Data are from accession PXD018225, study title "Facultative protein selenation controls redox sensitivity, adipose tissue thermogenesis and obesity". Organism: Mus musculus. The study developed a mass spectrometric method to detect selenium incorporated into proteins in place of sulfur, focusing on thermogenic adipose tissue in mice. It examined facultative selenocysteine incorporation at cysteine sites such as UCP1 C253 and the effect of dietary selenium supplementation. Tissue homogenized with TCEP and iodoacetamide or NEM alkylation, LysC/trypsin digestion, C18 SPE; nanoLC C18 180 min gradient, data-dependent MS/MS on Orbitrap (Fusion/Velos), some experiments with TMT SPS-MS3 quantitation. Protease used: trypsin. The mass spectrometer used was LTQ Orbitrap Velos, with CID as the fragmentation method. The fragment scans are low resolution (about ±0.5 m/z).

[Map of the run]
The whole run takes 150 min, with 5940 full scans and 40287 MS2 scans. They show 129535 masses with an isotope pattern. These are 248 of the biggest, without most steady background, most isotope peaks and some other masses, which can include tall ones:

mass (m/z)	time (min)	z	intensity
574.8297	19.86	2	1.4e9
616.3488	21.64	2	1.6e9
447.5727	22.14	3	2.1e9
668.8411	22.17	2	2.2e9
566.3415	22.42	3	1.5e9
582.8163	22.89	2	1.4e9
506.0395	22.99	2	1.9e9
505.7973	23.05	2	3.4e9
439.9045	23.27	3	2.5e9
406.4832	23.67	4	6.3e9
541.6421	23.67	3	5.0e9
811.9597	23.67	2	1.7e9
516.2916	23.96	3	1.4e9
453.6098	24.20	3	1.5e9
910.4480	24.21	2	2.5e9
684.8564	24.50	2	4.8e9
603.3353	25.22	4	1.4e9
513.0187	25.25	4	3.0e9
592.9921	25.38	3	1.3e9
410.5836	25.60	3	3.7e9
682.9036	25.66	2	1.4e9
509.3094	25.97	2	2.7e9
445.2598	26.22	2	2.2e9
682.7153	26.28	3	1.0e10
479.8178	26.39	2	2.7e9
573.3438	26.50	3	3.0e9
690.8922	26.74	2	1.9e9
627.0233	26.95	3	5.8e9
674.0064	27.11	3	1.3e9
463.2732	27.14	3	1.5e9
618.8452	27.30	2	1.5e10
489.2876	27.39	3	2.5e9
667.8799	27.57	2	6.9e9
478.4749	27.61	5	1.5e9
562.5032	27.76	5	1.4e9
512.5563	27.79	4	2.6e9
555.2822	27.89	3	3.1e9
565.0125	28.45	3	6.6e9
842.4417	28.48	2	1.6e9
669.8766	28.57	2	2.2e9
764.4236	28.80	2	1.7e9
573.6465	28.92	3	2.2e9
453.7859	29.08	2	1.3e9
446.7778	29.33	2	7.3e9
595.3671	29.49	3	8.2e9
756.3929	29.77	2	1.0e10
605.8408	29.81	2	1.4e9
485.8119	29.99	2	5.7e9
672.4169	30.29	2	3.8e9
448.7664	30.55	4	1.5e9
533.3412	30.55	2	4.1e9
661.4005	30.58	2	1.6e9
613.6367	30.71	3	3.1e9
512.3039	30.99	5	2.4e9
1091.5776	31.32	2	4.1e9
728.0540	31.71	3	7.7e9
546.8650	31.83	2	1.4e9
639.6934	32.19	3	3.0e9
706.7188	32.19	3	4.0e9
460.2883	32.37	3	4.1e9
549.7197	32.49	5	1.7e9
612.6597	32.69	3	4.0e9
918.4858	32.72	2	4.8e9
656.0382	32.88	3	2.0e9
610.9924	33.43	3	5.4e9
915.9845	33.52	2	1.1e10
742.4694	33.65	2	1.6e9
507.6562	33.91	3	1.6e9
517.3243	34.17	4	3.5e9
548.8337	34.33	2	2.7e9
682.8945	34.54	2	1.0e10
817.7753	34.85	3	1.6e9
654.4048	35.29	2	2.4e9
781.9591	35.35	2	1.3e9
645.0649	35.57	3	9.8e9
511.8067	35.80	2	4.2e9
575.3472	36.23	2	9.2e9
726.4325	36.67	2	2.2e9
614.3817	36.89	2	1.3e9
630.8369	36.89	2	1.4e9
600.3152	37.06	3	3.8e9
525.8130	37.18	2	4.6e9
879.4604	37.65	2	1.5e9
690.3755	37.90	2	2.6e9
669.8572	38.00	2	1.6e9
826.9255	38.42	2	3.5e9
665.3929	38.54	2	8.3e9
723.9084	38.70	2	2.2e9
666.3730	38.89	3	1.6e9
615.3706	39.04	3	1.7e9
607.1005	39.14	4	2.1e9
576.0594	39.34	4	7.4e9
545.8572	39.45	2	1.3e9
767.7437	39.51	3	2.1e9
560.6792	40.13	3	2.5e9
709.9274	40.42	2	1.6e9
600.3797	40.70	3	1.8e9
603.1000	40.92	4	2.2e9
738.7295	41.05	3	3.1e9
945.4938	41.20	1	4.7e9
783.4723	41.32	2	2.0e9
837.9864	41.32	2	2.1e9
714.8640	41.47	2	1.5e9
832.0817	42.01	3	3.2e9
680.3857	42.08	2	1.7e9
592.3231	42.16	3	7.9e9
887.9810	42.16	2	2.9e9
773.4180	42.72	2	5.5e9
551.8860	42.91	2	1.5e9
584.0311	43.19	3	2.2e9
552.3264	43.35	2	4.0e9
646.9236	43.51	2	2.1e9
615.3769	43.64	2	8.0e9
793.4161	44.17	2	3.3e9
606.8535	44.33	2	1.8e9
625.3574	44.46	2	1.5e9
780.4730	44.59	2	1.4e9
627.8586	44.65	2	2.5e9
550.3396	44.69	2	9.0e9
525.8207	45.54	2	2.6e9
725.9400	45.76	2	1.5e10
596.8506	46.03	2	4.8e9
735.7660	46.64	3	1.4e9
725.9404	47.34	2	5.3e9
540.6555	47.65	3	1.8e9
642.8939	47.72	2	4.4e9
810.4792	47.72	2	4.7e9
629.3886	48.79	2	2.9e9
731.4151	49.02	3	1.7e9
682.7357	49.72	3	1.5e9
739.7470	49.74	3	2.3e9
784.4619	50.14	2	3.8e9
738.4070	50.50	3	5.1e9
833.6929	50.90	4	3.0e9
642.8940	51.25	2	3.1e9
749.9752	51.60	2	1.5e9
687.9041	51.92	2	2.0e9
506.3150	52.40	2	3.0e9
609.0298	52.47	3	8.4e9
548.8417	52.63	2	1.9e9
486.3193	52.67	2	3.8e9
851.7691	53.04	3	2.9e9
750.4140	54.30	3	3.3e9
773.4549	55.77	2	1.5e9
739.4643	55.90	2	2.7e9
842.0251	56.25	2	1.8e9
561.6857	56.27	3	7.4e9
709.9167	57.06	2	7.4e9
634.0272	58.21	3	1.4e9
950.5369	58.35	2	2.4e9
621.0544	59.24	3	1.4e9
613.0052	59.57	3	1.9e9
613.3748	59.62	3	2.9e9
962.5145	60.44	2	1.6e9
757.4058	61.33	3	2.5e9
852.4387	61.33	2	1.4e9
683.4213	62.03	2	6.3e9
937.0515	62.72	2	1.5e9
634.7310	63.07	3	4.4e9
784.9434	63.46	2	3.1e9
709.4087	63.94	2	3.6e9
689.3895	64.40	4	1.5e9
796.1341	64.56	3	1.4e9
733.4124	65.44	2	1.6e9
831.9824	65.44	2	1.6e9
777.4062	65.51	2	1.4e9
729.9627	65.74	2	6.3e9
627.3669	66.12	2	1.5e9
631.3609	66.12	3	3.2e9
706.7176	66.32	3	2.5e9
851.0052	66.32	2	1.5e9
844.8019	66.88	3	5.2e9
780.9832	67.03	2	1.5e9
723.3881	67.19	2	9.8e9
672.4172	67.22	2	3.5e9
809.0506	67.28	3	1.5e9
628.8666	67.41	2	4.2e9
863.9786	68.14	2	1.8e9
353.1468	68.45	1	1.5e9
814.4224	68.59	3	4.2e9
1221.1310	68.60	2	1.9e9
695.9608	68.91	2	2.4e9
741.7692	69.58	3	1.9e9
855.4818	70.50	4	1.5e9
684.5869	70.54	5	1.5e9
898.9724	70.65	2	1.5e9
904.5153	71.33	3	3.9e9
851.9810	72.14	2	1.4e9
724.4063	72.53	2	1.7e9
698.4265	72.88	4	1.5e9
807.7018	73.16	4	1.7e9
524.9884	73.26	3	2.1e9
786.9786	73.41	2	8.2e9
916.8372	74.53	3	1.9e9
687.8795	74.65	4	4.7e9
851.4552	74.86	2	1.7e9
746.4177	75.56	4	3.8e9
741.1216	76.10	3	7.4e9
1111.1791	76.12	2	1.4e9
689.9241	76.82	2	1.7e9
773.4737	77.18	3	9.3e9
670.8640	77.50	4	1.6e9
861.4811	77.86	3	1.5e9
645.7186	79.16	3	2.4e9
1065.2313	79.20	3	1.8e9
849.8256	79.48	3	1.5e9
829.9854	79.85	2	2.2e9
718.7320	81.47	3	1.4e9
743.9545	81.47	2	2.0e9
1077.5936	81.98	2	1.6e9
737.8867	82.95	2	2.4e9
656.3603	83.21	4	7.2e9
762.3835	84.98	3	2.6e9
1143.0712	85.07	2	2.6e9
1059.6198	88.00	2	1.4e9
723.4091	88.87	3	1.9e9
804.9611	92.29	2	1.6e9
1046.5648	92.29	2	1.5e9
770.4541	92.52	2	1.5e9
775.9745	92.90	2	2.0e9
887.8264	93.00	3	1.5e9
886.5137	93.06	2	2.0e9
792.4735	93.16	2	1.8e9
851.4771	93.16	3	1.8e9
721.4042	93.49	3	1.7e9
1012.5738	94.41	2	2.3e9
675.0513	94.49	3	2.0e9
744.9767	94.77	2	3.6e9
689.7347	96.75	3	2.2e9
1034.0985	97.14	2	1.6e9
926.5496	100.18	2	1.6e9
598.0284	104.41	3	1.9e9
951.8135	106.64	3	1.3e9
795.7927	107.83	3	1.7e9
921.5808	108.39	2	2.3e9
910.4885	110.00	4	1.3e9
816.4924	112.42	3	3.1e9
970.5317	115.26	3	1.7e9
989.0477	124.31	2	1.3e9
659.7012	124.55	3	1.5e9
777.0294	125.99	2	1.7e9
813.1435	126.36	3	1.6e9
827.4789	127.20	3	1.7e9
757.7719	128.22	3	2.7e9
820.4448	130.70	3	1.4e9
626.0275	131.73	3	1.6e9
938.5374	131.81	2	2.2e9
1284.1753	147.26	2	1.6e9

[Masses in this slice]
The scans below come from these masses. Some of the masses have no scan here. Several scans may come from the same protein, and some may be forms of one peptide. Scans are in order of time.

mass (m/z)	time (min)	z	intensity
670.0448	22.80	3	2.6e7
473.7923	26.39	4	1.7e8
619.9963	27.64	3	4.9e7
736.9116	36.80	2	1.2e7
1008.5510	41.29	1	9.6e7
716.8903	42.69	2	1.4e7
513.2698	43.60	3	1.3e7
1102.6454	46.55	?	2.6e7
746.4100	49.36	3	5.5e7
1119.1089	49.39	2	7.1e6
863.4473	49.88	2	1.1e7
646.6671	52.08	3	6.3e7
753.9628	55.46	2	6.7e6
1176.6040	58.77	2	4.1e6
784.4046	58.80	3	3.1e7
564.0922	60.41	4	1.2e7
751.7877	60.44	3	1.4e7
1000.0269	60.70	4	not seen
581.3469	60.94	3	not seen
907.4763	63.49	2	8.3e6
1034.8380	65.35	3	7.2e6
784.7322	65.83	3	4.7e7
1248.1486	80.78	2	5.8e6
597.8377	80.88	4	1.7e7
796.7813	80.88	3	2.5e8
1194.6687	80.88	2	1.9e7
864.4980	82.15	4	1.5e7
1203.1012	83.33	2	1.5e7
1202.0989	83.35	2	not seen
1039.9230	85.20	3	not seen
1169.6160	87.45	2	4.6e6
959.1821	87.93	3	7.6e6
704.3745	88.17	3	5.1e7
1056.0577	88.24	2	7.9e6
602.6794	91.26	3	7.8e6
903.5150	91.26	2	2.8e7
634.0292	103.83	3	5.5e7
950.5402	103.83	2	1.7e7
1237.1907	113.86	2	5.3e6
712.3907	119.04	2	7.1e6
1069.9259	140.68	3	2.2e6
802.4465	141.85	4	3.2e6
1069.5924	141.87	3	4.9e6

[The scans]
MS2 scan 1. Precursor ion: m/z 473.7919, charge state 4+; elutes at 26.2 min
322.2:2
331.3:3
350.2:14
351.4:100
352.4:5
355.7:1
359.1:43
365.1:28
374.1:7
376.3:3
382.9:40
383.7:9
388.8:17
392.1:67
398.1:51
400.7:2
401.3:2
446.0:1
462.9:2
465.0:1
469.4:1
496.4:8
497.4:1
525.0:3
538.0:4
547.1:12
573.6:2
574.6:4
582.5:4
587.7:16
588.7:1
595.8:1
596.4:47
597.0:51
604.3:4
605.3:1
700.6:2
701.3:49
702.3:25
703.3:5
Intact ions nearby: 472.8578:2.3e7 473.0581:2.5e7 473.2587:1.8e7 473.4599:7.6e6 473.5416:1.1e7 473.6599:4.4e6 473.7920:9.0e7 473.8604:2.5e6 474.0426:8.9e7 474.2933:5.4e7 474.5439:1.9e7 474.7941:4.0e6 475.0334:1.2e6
Matched peaks: y1 +K(tmt) = 376.3 | y2 +C(nem) = 604.3 | y3 +P = 701.3 | y3++ = 351.4 | b5++ = 496.4 | b6++ +T = 547.1 | b6+++ = 365.1 | b7++ +V = 596.4 | b7+++ = 398.1 | b6-H2O++ = 538.0 | y2 M+1 = 605.3 | y3 M+1 = 702.3
First choice: (tmt)-IGK(tmt)PHTVPC(nem)K(tmt)
Probability correct: 95%
Other candidates: none in contention

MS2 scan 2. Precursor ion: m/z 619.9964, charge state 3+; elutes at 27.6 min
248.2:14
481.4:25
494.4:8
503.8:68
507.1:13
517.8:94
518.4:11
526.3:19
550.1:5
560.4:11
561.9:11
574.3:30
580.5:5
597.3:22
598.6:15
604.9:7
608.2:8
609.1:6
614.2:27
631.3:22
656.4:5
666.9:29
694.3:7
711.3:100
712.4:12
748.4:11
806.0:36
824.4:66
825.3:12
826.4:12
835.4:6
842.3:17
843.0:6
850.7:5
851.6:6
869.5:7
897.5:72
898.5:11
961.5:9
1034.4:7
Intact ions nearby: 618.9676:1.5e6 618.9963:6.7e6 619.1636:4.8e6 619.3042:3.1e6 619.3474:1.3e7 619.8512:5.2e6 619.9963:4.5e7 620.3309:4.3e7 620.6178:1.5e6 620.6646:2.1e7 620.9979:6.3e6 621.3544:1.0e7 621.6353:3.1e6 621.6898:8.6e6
Matched peaks: y4 = 526.3 | y5 +A = 597.3 | y6 +N = 711.3 | y7 +L = 824.4 | y8 +H = 961.5 | y8++ = 481.4 | b4 = 656.4 | b6 +IG = 826.4 | b7 +A = 897.5 | b8 +H = 1034.4 | b8++ = 517.8 | b9++ +L = 574.3 | b10++ +N = 631.3 | b11++ +A = 666.9 | b12++ +Y = 748.4 | b14++ +ST = 842.3 | y6-NH3 = 694.3 | prec-H2O+++ = 614.2 | y6 M+1 = 712.4 | y7 M+1 = 825.3 | b7 M+1 = 898.5
First choice: (tmt)-EVES(-h2o)IGAHLNAYSTR
Probability correct: 30%
Other candidates: (tmt)-E(-h2o)VESIGAHLNAYSTR 30%; (tmt)-EVE(-h2o)SIGAHLNAYSTR 25%
The doubt is over which residue is modified.

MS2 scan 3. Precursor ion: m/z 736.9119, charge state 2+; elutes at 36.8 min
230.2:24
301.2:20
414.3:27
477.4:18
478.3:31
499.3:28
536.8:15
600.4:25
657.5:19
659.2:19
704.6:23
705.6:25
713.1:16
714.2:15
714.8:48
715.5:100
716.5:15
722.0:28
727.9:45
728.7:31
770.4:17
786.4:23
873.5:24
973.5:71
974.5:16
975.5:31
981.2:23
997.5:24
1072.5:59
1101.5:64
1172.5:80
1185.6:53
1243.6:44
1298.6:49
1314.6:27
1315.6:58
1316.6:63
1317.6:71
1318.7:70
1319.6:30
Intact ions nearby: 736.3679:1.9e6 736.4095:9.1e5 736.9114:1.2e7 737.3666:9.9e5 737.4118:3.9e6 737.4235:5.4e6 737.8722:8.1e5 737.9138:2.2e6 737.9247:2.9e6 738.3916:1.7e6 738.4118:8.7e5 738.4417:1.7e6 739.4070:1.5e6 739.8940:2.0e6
Matched peaks: y7 = 786.4 | y8 +S = 873.5 | y9 +C(nem) = 1101.5 | y10 +A = 1172.5 | b1 +(tmt)-A = 301.2 | b3 +AC(nem) = 600.4 | b7 = 973.5 | b8 +V = 1072.5 | b9 +L = 1185.6 | b10 +L = 1298.6 | a4 = 659.2 | prec-H2O++ = 727.9 | b7 M+1 = 974.5
First choice: (tmt)-AAC(nem)SGTQVLLR
Probability correct: 99%
Other candidates: none in contention

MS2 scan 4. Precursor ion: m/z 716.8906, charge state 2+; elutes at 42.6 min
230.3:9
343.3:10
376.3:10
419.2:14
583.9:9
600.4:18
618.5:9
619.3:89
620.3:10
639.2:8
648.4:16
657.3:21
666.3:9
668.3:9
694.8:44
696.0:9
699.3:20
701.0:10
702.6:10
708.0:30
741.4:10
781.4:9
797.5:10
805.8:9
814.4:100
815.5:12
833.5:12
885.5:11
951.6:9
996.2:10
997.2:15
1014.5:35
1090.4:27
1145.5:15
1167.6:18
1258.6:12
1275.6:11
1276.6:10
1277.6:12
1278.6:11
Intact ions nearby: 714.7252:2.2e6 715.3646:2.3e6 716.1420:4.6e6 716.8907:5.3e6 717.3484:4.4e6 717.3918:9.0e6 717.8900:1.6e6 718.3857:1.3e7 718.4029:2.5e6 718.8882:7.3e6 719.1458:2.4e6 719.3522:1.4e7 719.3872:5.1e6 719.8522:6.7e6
Matched peaks: y3 +MLR = 419.2 | y5 +AQ(deam) = 619.3 | y7 +VD = 833.5 | y9 +QE = 1090.4 | b1 +(tmt)-I = 343.3 | b3 +QE = 600.4 | b4 +V = 699.3 | b5 +D = 814.4 | b6 +A = 885.5 | b7 +Q(deam) = 1014.5 | b8 +M = 1145.5 | b9 +L = 1258.6 | prec-H2O++ = 708.0 | y5 M+1 = 620.3 | b5 M+1 = 815.5
First choice: (tmt)-IQEVDAQ(deam)MLR
Probability correct: 99%
Other candidates: none in contention

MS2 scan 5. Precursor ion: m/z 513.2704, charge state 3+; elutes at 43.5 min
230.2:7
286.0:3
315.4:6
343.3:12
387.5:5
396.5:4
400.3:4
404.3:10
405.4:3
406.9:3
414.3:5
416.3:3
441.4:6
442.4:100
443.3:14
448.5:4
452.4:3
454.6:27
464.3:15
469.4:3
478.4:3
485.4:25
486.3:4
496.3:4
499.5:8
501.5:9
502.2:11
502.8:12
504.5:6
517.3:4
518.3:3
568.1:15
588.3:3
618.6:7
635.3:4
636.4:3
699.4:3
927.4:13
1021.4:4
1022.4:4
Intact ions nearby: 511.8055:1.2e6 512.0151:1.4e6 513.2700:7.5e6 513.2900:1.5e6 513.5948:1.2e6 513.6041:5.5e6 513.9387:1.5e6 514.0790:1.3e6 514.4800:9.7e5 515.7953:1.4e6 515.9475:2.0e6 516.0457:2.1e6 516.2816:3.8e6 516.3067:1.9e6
Matched peaks: y3 +TQR = 404.3 | y4 +L = 517.3 | y5 +A = 588.3 | y7++ +C(nem)S = 452.4 | b3 +(tmt)-YLE = 635.3 | b6 +C(nem)SA = 1021.4 | b7++ +L = 568.1 | b6-H2O++ = 502.2 | a2 = 478.4 | y3 M+1 = 405.4
First choice: (tmt)-YLEC(nem)SALTQR
Probability correct: 90%
Other candidates: none in contention

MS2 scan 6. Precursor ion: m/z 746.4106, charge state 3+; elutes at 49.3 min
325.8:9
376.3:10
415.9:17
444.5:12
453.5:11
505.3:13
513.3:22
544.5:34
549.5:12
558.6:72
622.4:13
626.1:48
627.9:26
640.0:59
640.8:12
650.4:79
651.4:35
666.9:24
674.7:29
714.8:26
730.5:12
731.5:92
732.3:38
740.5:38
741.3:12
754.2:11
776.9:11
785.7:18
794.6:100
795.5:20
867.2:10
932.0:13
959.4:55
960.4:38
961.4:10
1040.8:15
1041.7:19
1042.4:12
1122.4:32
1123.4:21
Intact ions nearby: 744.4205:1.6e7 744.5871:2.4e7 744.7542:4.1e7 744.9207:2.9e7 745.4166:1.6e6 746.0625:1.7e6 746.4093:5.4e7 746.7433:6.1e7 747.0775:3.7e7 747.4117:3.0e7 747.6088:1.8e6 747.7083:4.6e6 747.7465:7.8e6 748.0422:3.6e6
Matched peaks: y1 +K(tmt) = 376.3 | y2 +E = 505.3 | y4 +PE = 731.5 | y5 +C(nem) = 959.4 | y6 +Y = 1122.4 | y8++ +PL = 666.9 | y11++ +PTG = 794.6 | b3 +(tmt)-AVL = 513.3 | b4 +H = 650.4 | b4++ = 325.8 | b7++ +PTG = 453.5 | b9++ +PL = 558.6 | b10++ +Y = 640.0 | b11++ +C(nem) = 754.2 | b13++ +PE = 867.2 | b9-H2O++ = 549.5 | a4 = 622.4 | prec-H2O+++ = 740.5 | b4 M+1 = 651.4 | y4 M+1 = 732.3 | y5 M+1 = 960.4 | y6 M+1 = 1123.4
First choice: (tmt)-AVLHPTGPLYC(nem)PEEK(tmt)
Probability correct: 99%
Other candidates: none in contention

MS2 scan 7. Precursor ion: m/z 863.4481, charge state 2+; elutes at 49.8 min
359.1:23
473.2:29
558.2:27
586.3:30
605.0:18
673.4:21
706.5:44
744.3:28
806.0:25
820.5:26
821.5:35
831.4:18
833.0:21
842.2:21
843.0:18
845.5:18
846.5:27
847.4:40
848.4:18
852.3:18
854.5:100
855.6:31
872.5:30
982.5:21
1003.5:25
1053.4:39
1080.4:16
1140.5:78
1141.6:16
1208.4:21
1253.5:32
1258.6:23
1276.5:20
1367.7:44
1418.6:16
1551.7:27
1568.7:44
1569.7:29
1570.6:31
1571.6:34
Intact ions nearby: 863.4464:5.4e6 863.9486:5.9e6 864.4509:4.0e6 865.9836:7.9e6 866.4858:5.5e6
Matched peaks: y8 = 982.5 | y9 +A = 1053.4 | y10 +S = 1140.5 | y11 +L = 1253.5 | y12 +N = 1367.7 | b1 +(tmt)-E = 359.1 | b2 +N = 473.2 | b3 +L = 586.3 | b4 +S = 673.4 | b5 +A = 744.3 | b6 +Q = 872.5 | b7 +M = 1003.5 | b10 +SSV = 1276.5 | b12 +FQ = 1551.7 | b10-H2O = 1258.6 | a3 = 558.2 | y10 M+1 = 1141.6
First choice: (tmt)-ENLSAQMSSVFQR
Probability correct: 99%
Other candidates: none in contention

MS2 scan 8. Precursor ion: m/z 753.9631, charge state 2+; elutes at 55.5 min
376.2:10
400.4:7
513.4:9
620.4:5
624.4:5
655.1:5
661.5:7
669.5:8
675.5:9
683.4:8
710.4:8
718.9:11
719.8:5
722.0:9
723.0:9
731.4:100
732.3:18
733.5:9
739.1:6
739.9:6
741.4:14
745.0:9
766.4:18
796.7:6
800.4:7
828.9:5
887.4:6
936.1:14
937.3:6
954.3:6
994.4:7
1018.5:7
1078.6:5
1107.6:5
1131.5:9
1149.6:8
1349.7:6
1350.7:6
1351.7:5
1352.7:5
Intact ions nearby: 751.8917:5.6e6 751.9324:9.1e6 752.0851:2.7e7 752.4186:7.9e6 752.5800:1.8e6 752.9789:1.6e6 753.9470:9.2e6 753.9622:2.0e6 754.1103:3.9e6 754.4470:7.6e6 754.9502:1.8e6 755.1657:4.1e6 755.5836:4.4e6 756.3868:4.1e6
Matched peaks: y1 +K(tmt) = 376.2 | y4 +PPV = 669.5 | y5 +P = 766.4 | y6 +C(nem) = 994.4 | y7 +L = 1107.6 | b2 +(tmt)-AV = 400.4 | b3 +L = 513.4 | b4 +C(nem) = 741.4 | b8 = 1131.5 | prec-H2O++ = 745.0
First choice: (tmt)-AVLC(nem)PPPVK(tmt)
Probability correct: 99%
Other candidates: none in contention

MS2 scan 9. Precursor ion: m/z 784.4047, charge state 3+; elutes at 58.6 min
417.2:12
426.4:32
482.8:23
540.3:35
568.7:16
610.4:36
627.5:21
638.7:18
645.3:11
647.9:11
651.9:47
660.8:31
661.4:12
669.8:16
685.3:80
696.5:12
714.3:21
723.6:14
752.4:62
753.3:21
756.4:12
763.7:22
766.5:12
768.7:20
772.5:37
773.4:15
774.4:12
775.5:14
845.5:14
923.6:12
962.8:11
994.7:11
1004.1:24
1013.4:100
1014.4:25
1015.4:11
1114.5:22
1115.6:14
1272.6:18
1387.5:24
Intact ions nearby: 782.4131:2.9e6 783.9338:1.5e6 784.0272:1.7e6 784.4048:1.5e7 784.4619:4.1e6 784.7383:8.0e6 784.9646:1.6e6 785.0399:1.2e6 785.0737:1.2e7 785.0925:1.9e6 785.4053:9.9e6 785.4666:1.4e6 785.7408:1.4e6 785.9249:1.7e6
Matched peaks: y8 = 1013.4 | y9 +T = 1114.5 | y11 +GT = 1272.6 | y12 +D = 1387.5 | b4 = 627.5 | b5 +S = 714.3 | b6++ +H = 426.4 | b7++ +L = 482.8 | b8++ +D = 540.3 | b9++ +G = 568.7 | b11++ +TT = 669.8 | b16++ = 1004.1 | y12-H2O++ = 685.3 | b11-H2O++ = 660.8 | b10-H2O++ or b4-NH3 = 610.4 | y8 M+1 = 1014.4 | y9 M+1 = 1115.6
First choice: (tmt)-NALVSHLDGTTPVC(nem)EDIGR
Probability correct: 99%
Other candidates: none in contention

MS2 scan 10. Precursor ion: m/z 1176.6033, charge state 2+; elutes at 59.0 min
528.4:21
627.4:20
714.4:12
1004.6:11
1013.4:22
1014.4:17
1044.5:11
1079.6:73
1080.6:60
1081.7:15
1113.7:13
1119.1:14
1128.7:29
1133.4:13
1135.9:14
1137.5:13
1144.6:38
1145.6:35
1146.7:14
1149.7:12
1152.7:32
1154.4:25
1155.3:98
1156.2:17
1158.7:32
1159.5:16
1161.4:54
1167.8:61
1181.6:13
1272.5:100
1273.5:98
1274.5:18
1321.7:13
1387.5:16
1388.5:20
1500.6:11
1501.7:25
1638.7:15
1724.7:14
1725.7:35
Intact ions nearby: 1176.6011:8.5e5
Matched peaks: y8 = 1013.4 | y11 +GTT = 1272.5 | y12 +D = 1387.5 | y13 +L = 1500.6 | y15 +SH = 1724.7 | y18++ +ALV = 1004.6 | b3 +(tmt)-NAL = 528.4 | b4 +V = 627.4 | b5 +S = 714.4 | b8 +HLD = 1079.6 | b11-NH3 = 1321.7 | y8 M+1 = 1014.4 | b8 M+1 = 1080.6 | y11 M+1 = 1273.5
First choice: (tmt)-NALVSHLDGTTPVC(nem)EDIGR via the M+1 peak
Probability correct: 90%
Other candidates: none in contention

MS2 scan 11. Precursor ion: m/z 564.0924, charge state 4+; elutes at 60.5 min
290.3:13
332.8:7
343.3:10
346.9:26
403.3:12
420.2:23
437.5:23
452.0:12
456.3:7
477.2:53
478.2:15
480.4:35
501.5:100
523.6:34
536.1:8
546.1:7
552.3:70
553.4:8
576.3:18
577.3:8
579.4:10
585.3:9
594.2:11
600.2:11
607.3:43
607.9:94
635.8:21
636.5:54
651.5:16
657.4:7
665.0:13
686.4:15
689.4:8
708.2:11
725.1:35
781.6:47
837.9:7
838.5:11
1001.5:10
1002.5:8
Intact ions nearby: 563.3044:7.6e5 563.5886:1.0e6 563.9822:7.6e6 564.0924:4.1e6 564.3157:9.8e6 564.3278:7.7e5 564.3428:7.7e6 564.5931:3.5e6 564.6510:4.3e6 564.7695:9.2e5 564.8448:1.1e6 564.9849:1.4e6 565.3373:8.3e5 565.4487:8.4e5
Matched peaks: y4 = 456.3 | y5 +E = 585.3 | y6 +T = 686.4 | y9++ +K(tmt)EE = 651.5 | y10++ +F = 725.1 | y11++ +L = 781.6 | y12++ +L = 837.9 | b2 +(tmt)-LH = 480.4 | b3 +V = 579.4 | b3++ = 290.3 | b4++ +L = 346.9 | b5++ +L = 403.3 | b6++ +F = 477.2 | b7+++ +K(tmt) = 437.5 | b9+++ +EE = 523.6 | b11+++ +TE = 600.2 | y3 or b1 = 343.3
First choice: (tmt)-LHVLLFK(tmt)EETEIPAR
Probability correct: 99%
Other candidates: none in contention

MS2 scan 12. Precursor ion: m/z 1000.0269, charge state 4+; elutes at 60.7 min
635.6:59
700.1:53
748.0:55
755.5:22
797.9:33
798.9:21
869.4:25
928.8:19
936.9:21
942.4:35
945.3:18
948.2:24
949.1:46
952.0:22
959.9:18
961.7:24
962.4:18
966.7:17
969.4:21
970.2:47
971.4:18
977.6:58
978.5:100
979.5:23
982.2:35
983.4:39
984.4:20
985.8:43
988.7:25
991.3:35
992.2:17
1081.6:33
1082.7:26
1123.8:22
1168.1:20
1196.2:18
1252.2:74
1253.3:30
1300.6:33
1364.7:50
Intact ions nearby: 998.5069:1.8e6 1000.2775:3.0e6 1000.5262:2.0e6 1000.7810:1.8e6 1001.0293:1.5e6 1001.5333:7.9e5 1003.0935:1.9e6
Matched peaks: y7 = 988.7 | y10++ +PPS = 635.6 | b11++ = 700.1 | b17++ = 970.2 | b21++ = 1168.1 | b25++ = 1364.7 | b24++ or y24++ = 1300.6
First choice: (tmt)-SHTPNPASFMVPPSASTPANNPAPQPPSSGQVIQK(tmt)
Probability correct: 90%
Other candidates: none in contention

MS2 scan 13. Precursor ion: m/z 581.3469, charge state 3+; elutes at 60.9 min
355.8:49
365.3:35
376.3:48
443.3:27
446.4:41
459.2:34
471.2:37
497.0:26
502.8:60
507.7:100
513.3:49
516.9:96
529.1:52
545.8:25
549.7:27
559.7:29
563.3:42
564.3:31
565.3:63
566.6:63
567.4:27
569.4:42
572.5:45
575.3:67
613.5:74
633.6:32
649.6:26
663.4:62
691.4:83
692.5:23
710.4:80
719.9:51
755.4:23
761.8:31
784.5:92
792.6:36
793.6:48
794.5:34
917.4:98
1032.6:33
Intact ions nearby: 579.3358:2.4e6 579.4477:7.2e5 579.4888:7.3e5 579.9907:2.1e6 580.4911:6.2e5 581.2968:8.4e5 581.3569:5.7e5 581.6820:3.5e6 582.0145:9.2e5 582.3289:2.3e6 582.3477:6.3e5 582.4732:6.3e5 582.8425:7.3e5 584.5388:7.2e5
Matched peaks: y5 = 613.5 | y6 +P = 710.4 | y6++ = 355.8 | b4++ = 365.3 | b6++ +VG = 443.3 | b7 +F = 1032.6 | b7++ = 516.9 | b8++ +P = 565.3 | b10++ +PV = 663.4 | b11++ +L = 719.9 | b12++ +E = 784.5 | a2 = 459.2 | prec-H2O+++ = 575.3
First choice: (tmt)-TRLEVGFPPVLER
Probability correct: 99%
Other candidates: none in contention

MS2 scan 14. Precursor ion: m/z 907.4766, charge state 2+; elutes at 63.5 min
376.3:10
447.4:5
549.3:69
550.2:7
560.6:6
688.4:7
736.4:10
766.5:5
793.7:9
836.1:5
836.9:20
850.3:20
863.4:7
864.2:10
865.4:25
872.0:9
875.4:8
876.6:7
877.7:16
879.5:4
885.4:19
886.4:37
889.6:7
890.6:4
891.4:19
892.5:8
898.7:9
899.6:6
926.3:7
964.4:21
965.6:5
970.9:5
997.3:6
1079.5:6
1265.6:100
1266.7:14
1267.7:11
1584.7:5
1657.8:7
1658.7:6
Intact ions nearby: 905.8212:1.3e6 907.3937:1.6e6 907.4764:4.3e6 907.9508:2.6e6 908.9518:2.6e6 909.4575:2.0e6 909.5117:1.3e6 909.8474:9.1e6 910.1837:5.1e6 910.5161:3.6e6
Matched peaks: y1 +K(tmt) = 376.3 | y2 +A = 447.4 | y4 +QL = 688.4 | y6 +FE = 964.4 | y7 +D = 1079.5 | y9 +GE = 1265.6 | b3 +(tmt)-GFN(deam) = 549.3 | b6 +GED = 850.3 | b7 +F = 997.3 | prec-H2O++ = 898.7 | b3 M+1 = 550.2 | y6 M+1 = 965.6 | y9 M+1 = 1266.7
First choice: (tmt)-GFN(deam)GEDFEQLAK(tmt)
Probability correct: 98%
Other candidates: none in contention

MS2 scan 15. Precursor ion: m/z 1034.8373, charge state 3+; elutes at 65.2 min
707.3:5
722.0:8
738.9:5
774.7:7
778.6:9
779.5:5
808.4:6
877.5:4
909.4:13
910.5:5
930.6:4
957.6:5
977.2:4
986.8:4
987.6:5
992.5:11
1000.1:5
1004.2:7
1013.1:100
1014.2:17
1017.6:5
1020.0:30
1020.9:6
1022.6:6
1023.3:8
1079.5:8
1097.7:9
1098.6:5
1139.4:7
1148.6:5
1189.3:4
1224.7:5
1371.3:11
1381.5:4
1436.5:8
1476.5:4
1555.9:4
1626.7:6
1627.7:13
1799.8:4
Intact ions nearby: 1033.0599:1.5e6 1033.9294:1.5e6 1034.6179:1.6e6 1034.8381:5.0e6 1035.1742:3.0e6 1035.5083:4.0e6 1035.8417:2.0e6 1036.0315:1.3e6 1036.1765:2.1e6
Matched peaks: y7 = 707.3 | y8 +T = 808.4 | y9 +T = 909.4 | y10 +L = 1022.6 | y11 +G = 1079.5 | y16 = 1476.5 | y16++ = 738.9 | b7 = 957.6 | b12 = 1555.9 | b12++ = 778.6 | b13 +A = 1626.7 | b17++ = 977.2 | b20++ +AGL = 1097.7 | y9 M+1 = 910.5
First choice: (tmt)-LPSVSDENENQLAGDGPAGLTTSEGAMGR
Probability correct: 90%
Other candidates: none in contention

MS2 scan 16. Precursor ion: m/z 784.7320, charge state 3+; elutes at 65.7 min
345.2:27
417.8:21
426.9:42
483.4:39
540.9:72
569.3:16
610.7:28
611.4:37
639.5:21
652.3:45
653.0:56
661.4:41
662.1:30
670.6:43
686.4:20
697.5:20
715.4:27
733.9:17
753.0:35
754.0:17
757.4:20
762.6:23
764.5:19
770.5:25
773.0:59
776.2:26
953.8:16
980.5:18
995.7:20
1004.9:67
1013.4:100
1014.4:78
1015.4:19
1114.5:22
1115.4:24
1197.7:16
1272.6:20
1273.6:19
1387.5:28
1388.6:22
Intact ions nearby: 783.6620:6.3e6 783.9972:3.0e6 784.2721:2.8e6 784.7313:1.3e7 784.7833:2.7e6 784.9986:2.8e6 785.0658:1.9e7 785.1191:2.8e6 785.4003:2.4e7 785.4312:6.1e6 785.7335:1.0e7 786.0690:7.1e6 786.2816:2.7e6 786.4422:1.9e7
Relative to scan 9, the neutral mass is about 0.98 Da heavier. Shared peaks include scan 9's y8, y9, y11 and y12.
Matched peaks: y8 = 1013.4 | y9 +T = 1114.5 | y11 +GT = 1272.6 | y12 +D = 1387.5 | b5 = 715.4 | b6++ +H = 426.9 | b7++ +L = 483.4 | b8++ +D = 540.9 | b9++ +G = 569.3 | b11++ +TT = 670.6 | b5-H2O = 697.5 | b11-H2O++ = 661.4 | y3 or b1 = 345.2 | y18++ or b16++ = 1004.9 | y8 M+1 = 1014.4 | y11 M+1 = 1273.6 | y12 M+1 = 1388.6
First choice: (tmt)-N(deam)ALVSHLDGTTPVC(nem)EDIGR
Probability correct: 85%
Other candidates: other 15%

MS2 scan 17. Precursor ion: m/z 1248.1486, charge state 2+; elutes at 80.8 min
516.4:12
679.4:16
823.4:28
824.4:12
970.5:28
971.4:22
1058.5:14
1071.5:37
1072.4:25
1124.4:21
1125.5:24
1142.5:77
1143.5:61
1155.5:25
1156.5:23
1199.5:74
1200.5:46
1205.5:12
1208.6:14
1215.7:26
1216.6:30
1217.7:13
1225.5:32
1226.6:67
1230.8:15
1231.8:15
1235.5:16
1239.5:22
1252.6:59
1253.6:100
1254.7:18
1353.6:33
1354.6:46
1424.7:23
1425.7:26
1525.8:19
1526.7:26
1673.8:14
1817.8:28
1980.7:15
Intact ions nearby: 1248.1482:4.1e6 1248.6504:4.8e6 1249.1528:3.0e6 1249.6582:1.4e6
Matched peaks: y9 = 1058.5 | y10 +P = 1155.5 | y11 +P = 1252.6 | y12 +T = 1353.6 | y13 +A = 1424.7 | y14 +T = 1525.8 | b3 +(tmt)-ATN = 516.4 | b4 +Y = 679.4 | b6 +GS = 823.4 | b7 +F = 970.5 | b8 +T = 1071.5 | b9 +A = 1142.5 | y11-NH3 = 1235.5 | b9-H2O = 1124.4 | b9-NH3 = 1125.5 | b10-H2O = 1225.5 | b10-NH3 = 1226.6 | b6 M+1 = 824.4 | b7 M+1 = 971.4 | b8 M+1 = 1072.4 | b9 M+1 = 1143.5
First choice: (tmt)-ATNYGSFTATPPPTLWEVSAR
Probability correct: 90%
Other candidates: none in contention

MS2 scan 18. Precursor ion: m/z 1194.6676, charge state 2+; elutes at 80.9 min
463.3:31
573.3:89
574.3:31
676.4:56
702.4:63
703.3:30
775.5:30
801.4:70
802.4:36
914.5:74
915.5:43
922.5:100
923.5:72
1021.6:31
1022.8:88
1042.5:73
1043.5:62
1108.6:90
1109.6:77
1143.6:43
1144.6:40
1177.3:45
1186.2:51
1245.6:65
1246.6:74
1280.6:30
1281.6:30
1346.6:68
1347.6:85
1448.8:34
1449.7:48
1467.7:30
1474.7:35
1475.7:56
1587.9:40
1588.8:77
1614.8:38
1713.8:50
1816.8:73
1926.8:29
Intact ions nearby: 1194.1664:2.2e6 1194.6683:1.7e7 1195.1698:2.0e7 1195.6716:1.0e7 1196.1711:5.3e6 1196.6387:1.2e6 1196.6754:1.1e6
Matched peaks: y2 +SK(tmt) = 463.3 | y4 +NV = 676.4 | y5 +V = 775.5 | y6 +F = 922.5 | y7 +V = 1021.6 | y8 +S = 1108.6 | y9 +H = 1245.6 | y10 +T = 1346.6 | y11 +Q = 1474.7 | y12 +L = 1587.9 | y16++ = 1022.8 | b3 +(tmt)-DLD = 573.3 | b4 +E = 702.4 | b5 +V = 801.4 | b6 +L = 914.5 | b7 +Q = 1042.5 | b8 +T = 1143.6 | b9 +H = 1280.6 | b11-NH3 = 1449.7 | b3 M+1 = 574.3 | b4 M+1 = 703.3 | b5 M+1 = 802.4 | b6 M+1 = 915.5 | y6 M+1 = 923.5 | y8 M+1 = 1109.6 | b9 M+1 = 1281.6
First choice: (tmt)-DLDEVLQTHSVFVNVSK(tmt)
Probability correct: 99%
Other candidates: none in contention

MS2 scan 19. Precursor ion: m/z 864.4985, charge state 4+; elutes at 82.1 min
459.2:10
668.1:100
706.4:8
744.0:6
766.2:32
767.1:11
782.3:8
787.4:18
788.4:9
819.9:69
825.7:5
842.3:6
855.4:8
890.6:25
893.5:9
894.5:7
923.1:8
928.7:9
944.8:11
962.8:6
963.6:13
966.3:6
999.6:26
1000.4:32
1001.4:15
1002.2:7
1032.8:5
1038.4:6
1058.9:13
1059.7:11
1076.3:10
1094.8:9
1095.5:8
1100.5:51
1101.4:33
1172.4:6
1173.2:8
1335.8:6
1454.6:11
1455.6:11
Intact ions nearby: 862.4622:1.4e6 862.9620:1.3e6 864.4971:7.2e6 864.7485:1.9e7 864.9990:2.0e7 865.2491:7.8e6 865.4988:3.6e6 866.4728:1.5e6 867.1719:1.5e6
Matched peaks: y5 = 893.5 | y11++ = 766.2 | y12++ +K(tmt) = 944.8 | y13+++ +L = 668.1 | y14++ +D = 1058.9 | y15+++ +I = 744.0 | y16++ +N = 1172.4 | y17+++ +I = 819.9 | b2 +(tmt)-ND = 459.2 | b5 +TLN = 787.4 | b7 +PD = 999.6 | b11 = 1454.6 | b13++ +LK(tmt) = 962.8 | b8-NH3 = 1095.5 | b5 M+1 = 788.4 | b11 M+1 = 1455.6
First choice: (tmt)-NDTLNPDINIDLK(tmt)PTAVLRPYQEK(tmt)
Probability correct: 90%
Other candidates: none in contention

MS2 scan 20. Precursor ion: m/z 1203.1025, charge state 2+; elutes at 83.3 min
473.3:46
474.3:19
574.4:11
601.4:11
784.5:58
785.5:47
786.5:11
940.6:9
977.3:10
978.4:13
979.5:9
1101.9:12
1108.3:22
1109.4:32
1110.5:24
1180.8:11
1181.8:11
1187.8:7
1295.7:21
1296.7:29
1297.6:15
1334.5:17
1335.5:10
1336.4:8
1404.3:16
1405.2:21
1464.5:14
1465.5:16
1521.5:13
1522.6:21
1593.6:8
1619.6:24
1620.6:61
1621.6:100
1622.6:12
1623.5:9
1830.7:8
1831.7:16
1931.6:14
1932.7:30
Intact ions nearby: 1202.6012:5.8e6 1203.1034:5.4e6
Matched peaks: y2 +PK(tmt) = 473.3 | y3 +T = 574.4 | y5 +PL = 784.5 | y7 +GV = 940.6 | y10 +PEE = 1295.7 | b4 = 978.4 | b5 +M = 1109.4 | b7 +PE = 1335.5 | b8 +E = 1464.5 | b9 +G = 1521.5 | b10 +V = 1620.6 | b12 +PL = 1830.7 | y2 M+1 = 474.3 | b4 M+1 = 979.5 | b5 M+1 = 1110.5 | b7 M+1 = 1336.4
First choice: (tmt)-C(nem)Q(deam)YC(nem)MPEEGVPLTPK(tmt) via the M+1 peak
Probability correct: 85%
Other candidates: (tmt)-C(nem)QYC(nem)MPEEGVPLTPK(tmt) via the M+2 peak 5%
Deamidation and a 13C precursor both add about 1 Da.

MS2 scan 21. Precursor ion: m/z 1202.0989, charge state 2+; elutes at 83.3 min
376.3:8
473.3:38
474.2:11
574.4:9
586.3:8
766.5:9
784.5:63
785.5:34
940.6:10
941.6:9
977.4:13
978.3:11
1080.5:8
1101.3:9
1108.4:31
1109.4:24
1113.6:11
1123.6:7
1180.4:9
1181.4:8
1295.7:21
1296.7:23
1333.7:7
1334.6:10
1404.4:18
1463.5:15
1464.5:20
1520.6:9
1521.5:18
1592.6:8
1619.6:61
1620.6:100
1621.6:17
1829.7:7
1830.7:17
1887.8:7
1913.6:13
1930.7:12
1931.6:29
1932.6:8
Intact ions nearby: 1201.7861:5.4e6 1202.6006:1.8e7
Matched peaks: y1 +K(tmt) = 376.3 | y2 +P = 473.3 | y3 +T = 574.4 | y5 +PL = 784.5 | y7 +GV = 940.6 | y10 +PEE = 1295.7 | b2 +(tmt)-C(nem)Q = 586.3 | b4 +YC(nem) = 977.4 | b5 +M = 1108.4 | b7 +PE = 1334.6 | b8 +E = 1463.5 | b9 +G = 1520.6 | b10 +V = 1619.6 | b12 +PL = 1829.7 | b13 +T = 1930.7 | y5-H2O = 766.5 | a5 = 1080.5 | y2 M+1 = 474.2 | y5 M+1 = 785.5 | b5 M+1 = 1109.4
First choice: (tmt)-C(nem)QYC(nem)MPEEGVPLTPK(tmt)
Probability correct: 99%
Other candidates: none in contention

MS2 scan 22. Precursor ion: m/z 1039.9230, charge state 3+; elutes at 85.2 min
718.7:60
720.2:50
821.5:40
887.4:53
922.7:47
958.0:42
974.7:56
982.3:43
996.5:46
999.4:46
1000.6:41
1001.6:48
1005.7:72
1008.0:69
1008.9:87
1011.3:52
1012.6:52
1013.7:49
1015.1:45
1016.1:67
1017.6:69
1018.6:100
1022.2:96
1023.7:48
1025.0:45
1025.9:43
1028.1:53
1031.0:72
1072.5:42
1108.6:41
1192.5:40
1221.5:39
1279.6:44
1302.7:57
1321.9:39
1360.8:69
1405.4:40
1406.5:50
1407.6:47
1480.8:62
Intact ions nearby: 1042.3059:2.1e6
Relative to scan 18, the neutral mass is about 729.43 Da heavier. Shared peaks include scan 18's y6 and y8. Moved by the same mass: scan 18's b3 to 1302.7 (b8 here).
Matched peaks: y6 = 922.7 | y8 +SV = 1108.6 | b8 = 1302.7 | b14++ = 1005.7
First choice: (tmt)-SGVEK(tmt)DLDEVLQTHSVFVNVSK(tmt)
Probability correct: 60%
Other candidates: other 40%

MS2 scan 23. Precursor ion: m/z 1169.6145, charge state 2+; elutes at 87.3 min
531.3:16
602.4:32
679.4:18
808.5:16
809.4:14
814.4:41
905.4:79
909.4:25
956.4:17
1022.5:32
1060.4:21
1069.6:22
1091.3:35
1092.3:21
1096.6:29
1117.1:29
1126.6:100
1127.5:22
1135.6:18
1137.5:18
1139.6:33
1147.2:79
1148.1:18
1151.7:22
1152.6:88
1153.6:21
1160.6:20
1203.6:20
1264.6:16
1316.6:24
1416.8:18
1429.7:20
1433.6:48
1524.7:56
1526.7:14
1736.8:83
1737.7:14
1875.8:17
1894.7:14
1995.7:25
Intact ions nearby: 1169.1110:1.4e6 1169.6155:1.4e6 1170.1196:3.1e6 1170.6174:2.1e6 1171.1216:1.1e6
Matched peaks: y4 = 679.4 | y5 +E = 808.5 | y6 +T = 909.4 | y7 +L = 1022.5 | y8 +I = 1135.6 | y9 +E = 1264.6 | y11 +ME = 1524.7 | y13 +PD = 1736.8 | y15 +SA = 1894.7 | b3 +(tmt)-ITS = 531.3 | b4 +A = 602.4 | b6 +PD = 814.4 | b9 +MEE = 1203.6 | b10 +I = 1316.6 | b11 +L = 1429.7 | b15 = 1875.8 | prec-H2O++ = 1160.6 | y13 M+1 = 1737.7
First choice: (tmt)-ITSAPDMEEILTESESK(tmt)
Probability correct: 99%
Other candidates: none in contention

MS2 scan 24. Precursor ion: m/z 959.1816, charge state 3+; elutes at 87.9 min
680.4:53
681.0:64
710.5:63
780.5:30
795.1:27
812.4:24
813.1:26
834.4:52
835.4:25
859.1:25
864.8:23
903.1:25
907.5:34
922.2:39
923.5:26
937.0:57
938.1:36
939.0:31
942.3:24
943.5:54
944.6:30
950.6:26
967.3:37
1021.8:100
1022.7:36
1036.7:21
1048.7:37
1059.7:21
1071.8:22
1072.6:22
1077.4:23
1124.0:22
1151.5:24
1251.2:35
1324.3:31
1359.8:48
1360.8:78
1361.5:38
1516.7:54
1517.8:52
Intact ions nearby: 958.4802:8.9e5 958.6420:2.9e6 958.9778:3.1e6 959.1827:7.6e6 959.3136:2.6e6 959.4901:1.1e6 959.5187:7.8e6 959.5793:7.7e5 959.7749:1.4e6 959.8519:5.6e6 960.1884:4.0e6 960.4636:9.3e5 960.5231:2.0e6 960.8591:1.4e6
Matched peaks: y4 = 780.5 | y5 +Y = 943.5 | y6 +E = 1072.6 | y9++ +SFL = 710.5 | y13++ = 1021.8 | y15++ +MQ = 1151.5 | b5 = 834.4 | b8 +PAK(tmt) = 1359.8 | b8++ = 680.4 | b13++ = 967.3 | b14++ +Y = 1048.7 | b5 M+1 = 835.4 | y5 M+1 = 944.6
First choice: (tmt)-DETMQPAK(tmt)PSFLEYFEQK(tmt)
Probability correct: 90%
Other candidates: none in contention

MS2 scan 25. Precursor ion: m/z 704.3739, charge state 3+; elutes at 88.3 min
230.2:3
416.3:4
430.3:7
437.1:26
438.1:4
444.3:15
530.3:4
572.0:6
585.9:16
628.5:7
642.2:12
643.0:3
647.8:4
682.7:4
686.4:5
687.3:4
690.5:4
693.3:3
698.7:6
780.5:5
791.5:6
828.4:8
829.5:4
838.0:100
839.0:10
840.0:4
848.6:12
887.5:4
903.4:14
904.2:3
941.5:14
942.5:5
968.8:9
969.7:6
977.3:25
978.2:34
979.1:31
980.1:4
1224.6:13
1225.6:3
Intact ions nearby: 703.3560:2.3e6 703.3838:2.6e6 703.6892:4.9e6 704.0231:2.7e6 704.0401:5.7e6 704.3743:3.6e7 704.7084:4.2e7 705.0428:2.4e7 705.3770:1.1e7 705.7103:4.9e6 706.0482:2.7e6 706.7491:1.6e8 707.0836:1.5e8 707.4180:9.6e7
Matched peaks: y3 +MMR = 437.1 | y6 +EFD = 828.4 | y7 +I = 941.5 | y9 +PW = 1224.6 | y10++ +K(tmt) = 791.5 | y11++ +N = 848.6 | b1 +(tmt)-W = 416.3 | b2 +N = 530.3 | b3 +K(tmt) = 887.5 | b3++ = 444.3 | b5++ +PW = 585.9 | b6++ +I = 642.2 | b8++ +EF = 780.5 | b9++ +D = 838.0 | b10++ +M = 903.4 | b11++ +M = 968.8 | y3 M+1 = 438.1 | y6 M+1 = 829.5 | y7 M+1 = 942.5 | y9 M+1 = 1225.6
First choice: (tmt)-WNK(tmt)PWIEFDMMR
Probability correct: 99%
Other candidates: none in contention

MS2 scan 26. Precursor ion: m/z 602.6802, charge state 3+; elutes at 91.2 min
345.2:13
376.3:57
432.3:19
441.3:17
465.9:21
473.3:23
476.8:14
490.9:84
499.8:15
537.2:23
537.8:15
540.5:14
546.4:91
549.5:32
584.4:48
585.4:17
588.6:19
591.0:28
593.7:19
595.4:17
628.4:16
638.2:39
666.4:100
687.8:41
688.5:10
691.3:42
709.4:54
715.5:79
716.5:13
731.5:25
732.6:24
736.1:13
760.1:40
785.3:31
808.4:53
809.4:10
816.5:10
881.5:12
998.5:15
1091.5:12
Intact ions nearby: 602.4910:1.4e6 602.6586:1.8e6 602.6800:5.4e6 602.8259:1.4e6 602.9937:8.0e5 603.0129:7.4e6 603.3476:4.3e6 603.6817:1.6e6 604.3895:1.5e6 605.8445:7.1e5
Matched peaks: y3 +GLR = 345.2 | y4 +S = 432.3 | y5 +Y = 595.4 | y6 +N = 709.4 | y7 +V = 808.4 | y10 +PSV = 1091.5 | y10++ = 546.4 | b3 +(tmt)-LLQ = 584.4 | b4 +M = 715.5 | b7 +PSV = 998.5 | b7++ = 499.8 | b8++ +V = 549.5 | b10++ +NY = 687.8 | b11++ +S = 731.5 | b12++ +G = 760.1 | b13++ +L = 816.5 | b6-H2O = 881.5 | b7-H2O++ = 490.9 | b8-H2O++ = 540.5 | b3 M+1 = 585.4 | b4 M+1 = 716.5 | y7 M+1 = 809.4
First choice: (tmt)-LLQMPSVVNYSGLR
Probability correct: 99%
Other candidates: none in contention

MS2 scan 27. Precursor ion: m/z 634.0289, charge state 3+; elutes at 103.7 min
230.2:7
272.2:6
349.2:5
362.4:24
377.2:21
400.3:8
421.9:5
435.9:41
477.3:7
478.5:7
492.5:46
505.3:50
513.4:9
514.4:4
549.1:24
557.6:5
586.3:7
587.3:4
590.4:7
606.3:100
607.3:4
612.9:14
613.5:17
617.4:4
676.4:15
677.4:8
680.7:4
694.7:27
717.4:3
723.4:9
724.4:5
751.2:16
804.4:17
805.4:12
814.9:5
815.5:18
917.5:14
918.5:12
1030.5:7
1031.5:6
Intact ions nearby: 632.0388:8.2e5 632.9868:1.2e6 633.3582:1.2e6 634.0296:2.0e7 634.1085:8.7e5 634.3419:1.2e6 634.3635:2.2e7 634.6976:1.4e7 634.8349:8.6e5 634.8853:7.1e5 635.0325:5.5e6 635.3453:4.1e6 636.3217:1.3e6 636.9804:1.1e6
Matched peaks: y2 +PR = 272.2 | y3 +Q = 400.3 | y4 +L = 513.4 | y5 +Y = 676.4 | y6 +Q = 804.4 | y7 +L = 917.5 | y8 +L = 1030.5 | b3 +(tmt)-NLE = 586.3 | b4 +H = 723.4 | b4++ = 362.4 | b5++ +F = 435.9 | b6++ +L = 492.5 | b7++ +L = 549.1 | b8++ +Q = 612.9 | b9++ +Y = 694.7 | b10++ +L = 751.2 | b11++ +Q = 814.9 | y4 M+1 = 514.4 | b3 M+1 = 587.3 | y5 M+1 = 677.4 | b4 M+1 = 724.4
First choice: (tmt)-NLEHFLLQYLQPR
Probability correct: 99%
Other candidates: none in contention

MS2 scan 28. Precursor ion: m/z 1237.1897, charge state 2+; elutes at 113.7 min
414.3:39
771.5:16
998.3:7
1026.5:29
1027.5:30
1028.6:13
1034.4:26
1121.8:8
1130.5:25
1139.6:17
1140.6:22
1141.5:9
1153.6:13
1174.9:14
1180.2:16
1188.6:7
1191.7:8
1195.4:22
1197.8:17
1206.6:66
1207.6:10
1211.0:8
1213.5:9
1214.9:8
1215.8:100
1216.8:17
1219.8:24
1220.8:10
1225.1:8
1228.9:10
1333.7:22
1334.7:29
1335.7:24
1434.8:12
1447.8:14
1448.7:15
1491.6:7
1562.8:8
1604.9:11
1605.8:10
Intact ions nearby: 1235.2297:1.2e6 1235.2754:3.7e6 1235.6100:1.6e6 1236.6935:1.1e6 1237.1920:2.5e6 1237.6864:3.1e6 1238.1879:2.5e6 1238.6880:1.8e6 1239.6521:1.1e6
Matched peaks: y9 = 1334.7 | y10 +I = 1447.8 | y11 +D = 1562.8 | b6 = 1026.5 | b7 +I = 1139.6 | a6 = 998.3 | b8-NH3 or y8-H2O = 1219.8 | y9 M+1 = 1335.7 | y10 M+1 = 1448.7
First choice: (tmt)-VC(nem)QILDIPFHQ(deam)VSYVK(tmt)
Probability correct: 50%
Other candidates: other 50%

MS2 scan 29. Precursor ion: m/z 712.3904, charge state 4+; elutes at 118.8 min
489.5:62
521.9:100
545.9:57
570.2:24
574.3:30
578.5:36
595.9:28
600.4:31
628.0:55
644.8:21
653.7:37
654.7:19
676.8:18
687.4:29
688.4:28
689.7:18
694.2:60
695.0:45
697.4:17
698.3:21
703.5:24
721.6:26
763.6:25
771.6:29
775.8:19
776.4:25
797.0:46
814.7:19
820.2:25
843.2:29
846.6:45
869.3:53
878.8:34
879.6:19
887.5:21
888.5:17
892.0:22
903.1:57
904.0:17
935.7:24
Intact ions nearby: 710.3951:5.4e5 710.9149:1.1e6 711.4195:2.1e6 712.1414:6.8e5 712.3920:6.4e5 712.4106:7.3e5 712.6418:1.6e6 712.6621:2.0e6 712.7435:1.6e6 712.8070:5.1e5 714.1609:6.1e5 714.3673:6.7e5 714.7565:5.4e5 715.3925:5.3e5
Matched peaks: y5 = 574.3 | y6 +L = 687.4 | y8 +SI = 887.5 | y13++ = 721.6 | y15++ +SV = 814.7 | y16++ +Q = 878.8 | b12-H2O++ = 694.2
First choice: (tmt)-GTATFAQALQSVPETQVSILDNGLR via the M+1 peak
Probability correct: 75%
Other candidates: other 25%

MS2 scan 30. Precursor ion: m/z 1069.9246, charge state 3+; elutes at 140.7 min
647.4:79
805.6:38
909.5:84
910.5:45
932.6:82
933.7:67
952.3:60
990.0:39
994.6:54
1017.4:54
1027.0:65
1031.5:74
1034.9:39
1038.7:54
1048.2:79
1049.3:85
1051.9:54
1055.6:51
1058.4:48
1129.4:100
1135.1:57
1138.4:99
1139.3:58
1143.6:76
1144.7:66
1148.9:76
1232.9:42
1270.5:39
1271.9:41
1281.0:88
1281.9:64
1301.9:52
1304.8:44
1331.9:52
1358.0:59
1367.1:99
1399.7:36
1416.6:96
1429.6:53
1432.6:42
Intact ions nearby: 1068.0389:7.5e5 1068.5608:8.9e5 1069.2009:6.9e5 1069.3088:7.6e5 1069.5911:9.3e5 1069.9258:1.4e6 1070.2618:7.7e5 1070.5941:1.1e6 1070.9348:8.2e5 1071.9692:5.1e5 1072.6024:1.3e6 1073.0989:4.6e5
Matched peaks: y4 = 647.4 | y6 +WV = 932.6 | y7 +V = 1031.5 | y10 +DGT = 1304.8 | y11 +Q = 1432.6 | b6 = 909.5 | b16++ = 1038.7 | b21++ = 1331.9 | b22++ +A = 1367.1 | b6 M+1 = 910.5
First choice: (tmt)-HQMALVPC(nem)VLTLN(deam)QDGTVWVTAVK(tmt)
Probability correct: 20%
Other candidates: (tmt)-HQ(deam)MALVPC(nem)VLTLNQDGTVWVTAVK(tmt) 15%; (tmt)-HQMALVPC(nem)VLTLNQ(deam)DGTVWVTAVK(tmt) 15%; (tmt)-HQMALVPC(nem)VLTLNQDGTVWVTAVK(tmt) via the M+1 peak 5%; other 45%

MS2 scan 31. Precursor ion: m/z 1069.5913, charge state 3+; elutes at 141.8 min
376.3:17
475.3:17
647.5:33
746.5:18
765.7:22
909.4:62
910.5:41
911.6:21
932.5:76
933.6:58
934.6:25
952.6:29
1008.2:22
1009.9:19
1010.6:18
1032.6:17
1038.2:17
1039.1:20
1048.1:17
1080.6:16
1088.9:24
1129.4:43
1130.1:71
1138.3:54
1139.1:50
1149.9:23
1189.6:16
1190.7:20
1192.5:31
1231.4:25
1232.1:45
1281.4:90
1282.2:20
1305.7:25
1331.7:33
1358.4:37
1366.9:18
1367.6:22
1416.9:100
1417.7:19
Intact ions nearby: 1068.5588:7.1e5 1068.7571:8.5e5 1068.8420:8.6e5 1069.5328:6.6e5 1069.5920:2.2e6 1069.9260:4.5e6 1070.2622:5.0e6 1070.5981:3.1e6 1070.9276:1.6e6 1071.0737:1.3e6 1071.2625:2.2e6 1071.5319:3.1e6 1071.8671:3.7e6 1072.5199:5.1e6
Matched peaks: y1 +K(tmt) = 376.3 | y2 +V = 475.3 | y4 +TA = 647.5 | y5 +V = 746.5 | y6 +W = 932.5 | y9 +GTV = 1189.6 | y18++ = 1149.9 | b6 = 909.4 | b15++ = 1009.9 | b16++ +G = 1038.2 | b17++ +T = 1088.9 | b18++ +V = 1138.3 | b19++ +W = 1231.4 | b22++ +VTA = 1366.9 | a9 = 1305.7 | b6 M+1 = 910.5 | y6 M+1 = 933.6
First choice: (tmt)-HQMALVPC(nem)VLTLNQDGTVWVTAVK(tmt)
Probability correct: 90%
Other candidates: none in contention

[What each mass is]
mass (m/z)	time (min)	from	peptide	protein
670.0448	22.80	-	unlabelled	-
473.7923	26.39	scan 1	(tmt)-IGK(tmt)PHTVPC(nem)K(tmt)	Rps2
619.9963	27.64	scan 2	(tmt)-EVES(-h2o)IGAHLNAYSTR (site uncertain)	Uqcrc1
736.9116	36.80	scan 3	(tmt)-AAC(nem)SGTQVLLR	Uqcrc1
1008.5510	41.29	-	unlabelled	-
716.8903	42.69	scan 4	(tmt)-IQEVDAQ(deam)MLR	Uqcrc1
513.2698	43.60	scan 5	(tmt)-YLEC(nem)SALTQR	Rac1 (or a close relative)
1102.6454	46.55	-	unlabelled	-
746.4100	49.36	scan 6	(tmt)-AVLHPTGPLYC(nem)PEEK(tmt)	Rhot1
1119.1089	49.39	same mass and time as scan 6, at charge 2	(tmt)-AVLHPTGPLYC(nem)PEEK(tmt)	Rhot1
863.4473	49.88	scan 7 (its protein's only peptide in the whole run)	(tmt)-ENLSAQMSSVFQR	Xpo4 (rests on one peptide)
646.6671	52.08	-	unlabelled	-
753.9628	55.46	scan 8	(tmt)-AVLC(nem)PPPVK(tmt)	Rac1 (or a close relative)
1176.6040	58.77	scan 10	(tmt)-NALVSHLDGTTPVC(nem)EDIGR via the M+1 peak	Uqcrc1
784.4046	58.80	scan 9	(tmt)-NALVSHLDGTTPVC(nem)EDIGR	Uqcrc1
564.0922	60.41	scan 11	(tmt)-LHVLLFK(tmt)EETEIPAR	Cavin3
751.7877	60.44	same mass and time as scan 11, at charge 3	(tmt)-LHVLLFK(tmt)EETEIPAR	Cavin3
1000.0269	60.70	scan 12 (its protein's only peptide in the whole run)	(tmt)-SHTPNPASFMVPPSASTPANNPAPQPPSSGQVIQK(tmt)	Pan3 (rests on one peptide)
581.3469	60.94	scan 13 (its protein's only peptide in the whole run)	(tmt)-TRLEVGFPPVLER	Coq10b (rests on one peptide)
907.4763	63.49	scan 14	(tmt)-GFN(deam)GEDFEQLAK(tmt)	Cnst
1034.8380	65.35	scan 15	(tmt)-LPSVSDENENQLAGDGPAGLTTSEGAMGR	Cnst
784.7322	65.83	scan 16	(tmt)-N(deam)ALVSHLDGTTPVC(nem)EDIGR	Uqcrc1
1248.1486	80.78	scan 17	(tmt)-ATNYGSFTATPPPTLWEVSAR	Ccdc80
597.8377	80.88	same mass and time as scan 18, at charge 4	(tmt)-DLDEVLQTHSVFVNVSK(tmt)	Sbds
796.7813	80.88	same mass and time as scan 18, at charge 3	(tmt)-DLDEVLQTHSVFVNVSK(tmt)	Sbds
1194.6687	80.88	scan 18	(tmt)-DLDEVLQTHSVFVNVSK(tmt)	Sbds
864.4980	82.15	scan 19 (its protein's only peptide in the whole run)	(tmt)-NDTLNPDINIDLK(tmt)PTAVLRPYQEK(tmt)	Ercc3 (rests on one peptide)
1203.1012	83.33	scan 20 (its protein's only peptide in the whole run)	(tmt)-C(nem)Q(deam)YC(nem)MPEEGVPLTPK(tmt) via the M+1 peak	Mocs1 (rests on one peptide)
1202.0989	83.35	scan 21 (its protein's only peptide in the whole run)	(tmt)-C(nem)QYC(nem)MPEEGVPLTPK(tmt)	Mocs1 (rests on one peptide)
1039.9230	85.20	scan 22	(tmt)-SGVEK(tmt)DLDEVLQTHSVFVNVSK(tmt) (uncertain)	Sbds, if the peptide is right
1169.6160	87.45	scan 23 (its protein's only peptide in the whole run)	(tmt)-ITSAPDMEEILTESESK(tmt)	Tsnax (rests on one peptide)
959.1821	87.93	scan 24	(tmt)-DETMQPAK(tmt)PSFLEYFEQK(tmt)	Stk4
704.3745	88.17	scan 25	(tmt)-WNK(tmt)PWIEFDMMR	Mrpl19
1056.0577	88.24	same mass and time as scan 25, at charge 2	(tmt)-WNK(tmt)PWIEFDMMR	Mrpl19
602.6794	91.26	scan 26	(tmt)-LLQMPSVVNYSGLR	Inf2
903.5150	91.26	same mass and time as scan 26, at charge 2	(tmt)-LLQMPSVVNYSGLR	Inf2
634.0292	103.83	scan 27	(tmt)-NLEHFLLQYLQPR	Trmu
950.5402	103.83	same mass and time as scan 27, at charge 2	(tmt)-NLEHFLLQYLQPR	Trmu
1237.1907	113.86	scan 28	(tmt)-VC(nem)QILDIPFHQ(deam)VSYVK(tmt) (uncertain)	Trmu, if the peptide is right
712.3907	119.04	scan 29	(tmt)-GTATFAQALQSVPETQVSILDNGLR via the M+1 peak (uncertain)	Uqcrc1, if the peptide is right
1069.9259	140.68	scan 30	(tmt)-HQMALVPC(nem)VLTLN(deam)QDGTVWVTAVK(tmt) (only a guess)	Trmu, if the peptide is right
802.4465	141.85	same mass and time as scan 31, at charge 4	(tmt)-HQMALVPC(nem)VLTLNQDGTVWVTAVK(tmt)	Trmu
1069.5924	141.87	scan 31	(tmt)-HQMALVPC(nem)VLTLNQDGTVWVTAVK(tmt)	Trmu

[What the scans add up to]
- Scans 2, 3, 4, 9, 10 and 16: 4 peptides of Cytochrome b-c1 complex subunit 1, mitochondrial (Uqcrc1, Q9CZ13). These scans cover residues 9-19, 112-126, 397-415 and 433-442 of its 480 residues. Scan 29 may belong here too.
- Scans 5 and 8: 2 peptides of Ras-related C3 botulinum toxin substrate 1 (Rac1, P63001). These scans cover residues 154-163 and 175-183 of its 192 residues. Each could also come from a close relative.
- Scans 14 and 15: 2 peptides of Consortin (Cnst, Q8CBC4). These scans cover residues 32-60 and 247-258 of its 711 residues.
- Scans 27 and 31: 2 peptides of Mitochondrial tRNA-specific 2-thiouridylase 1 (Trmu, Q9DAT5). These scans cover residues 228-240 and 335-358 of its 417 residues. Scans 28 and 30 may belong here too.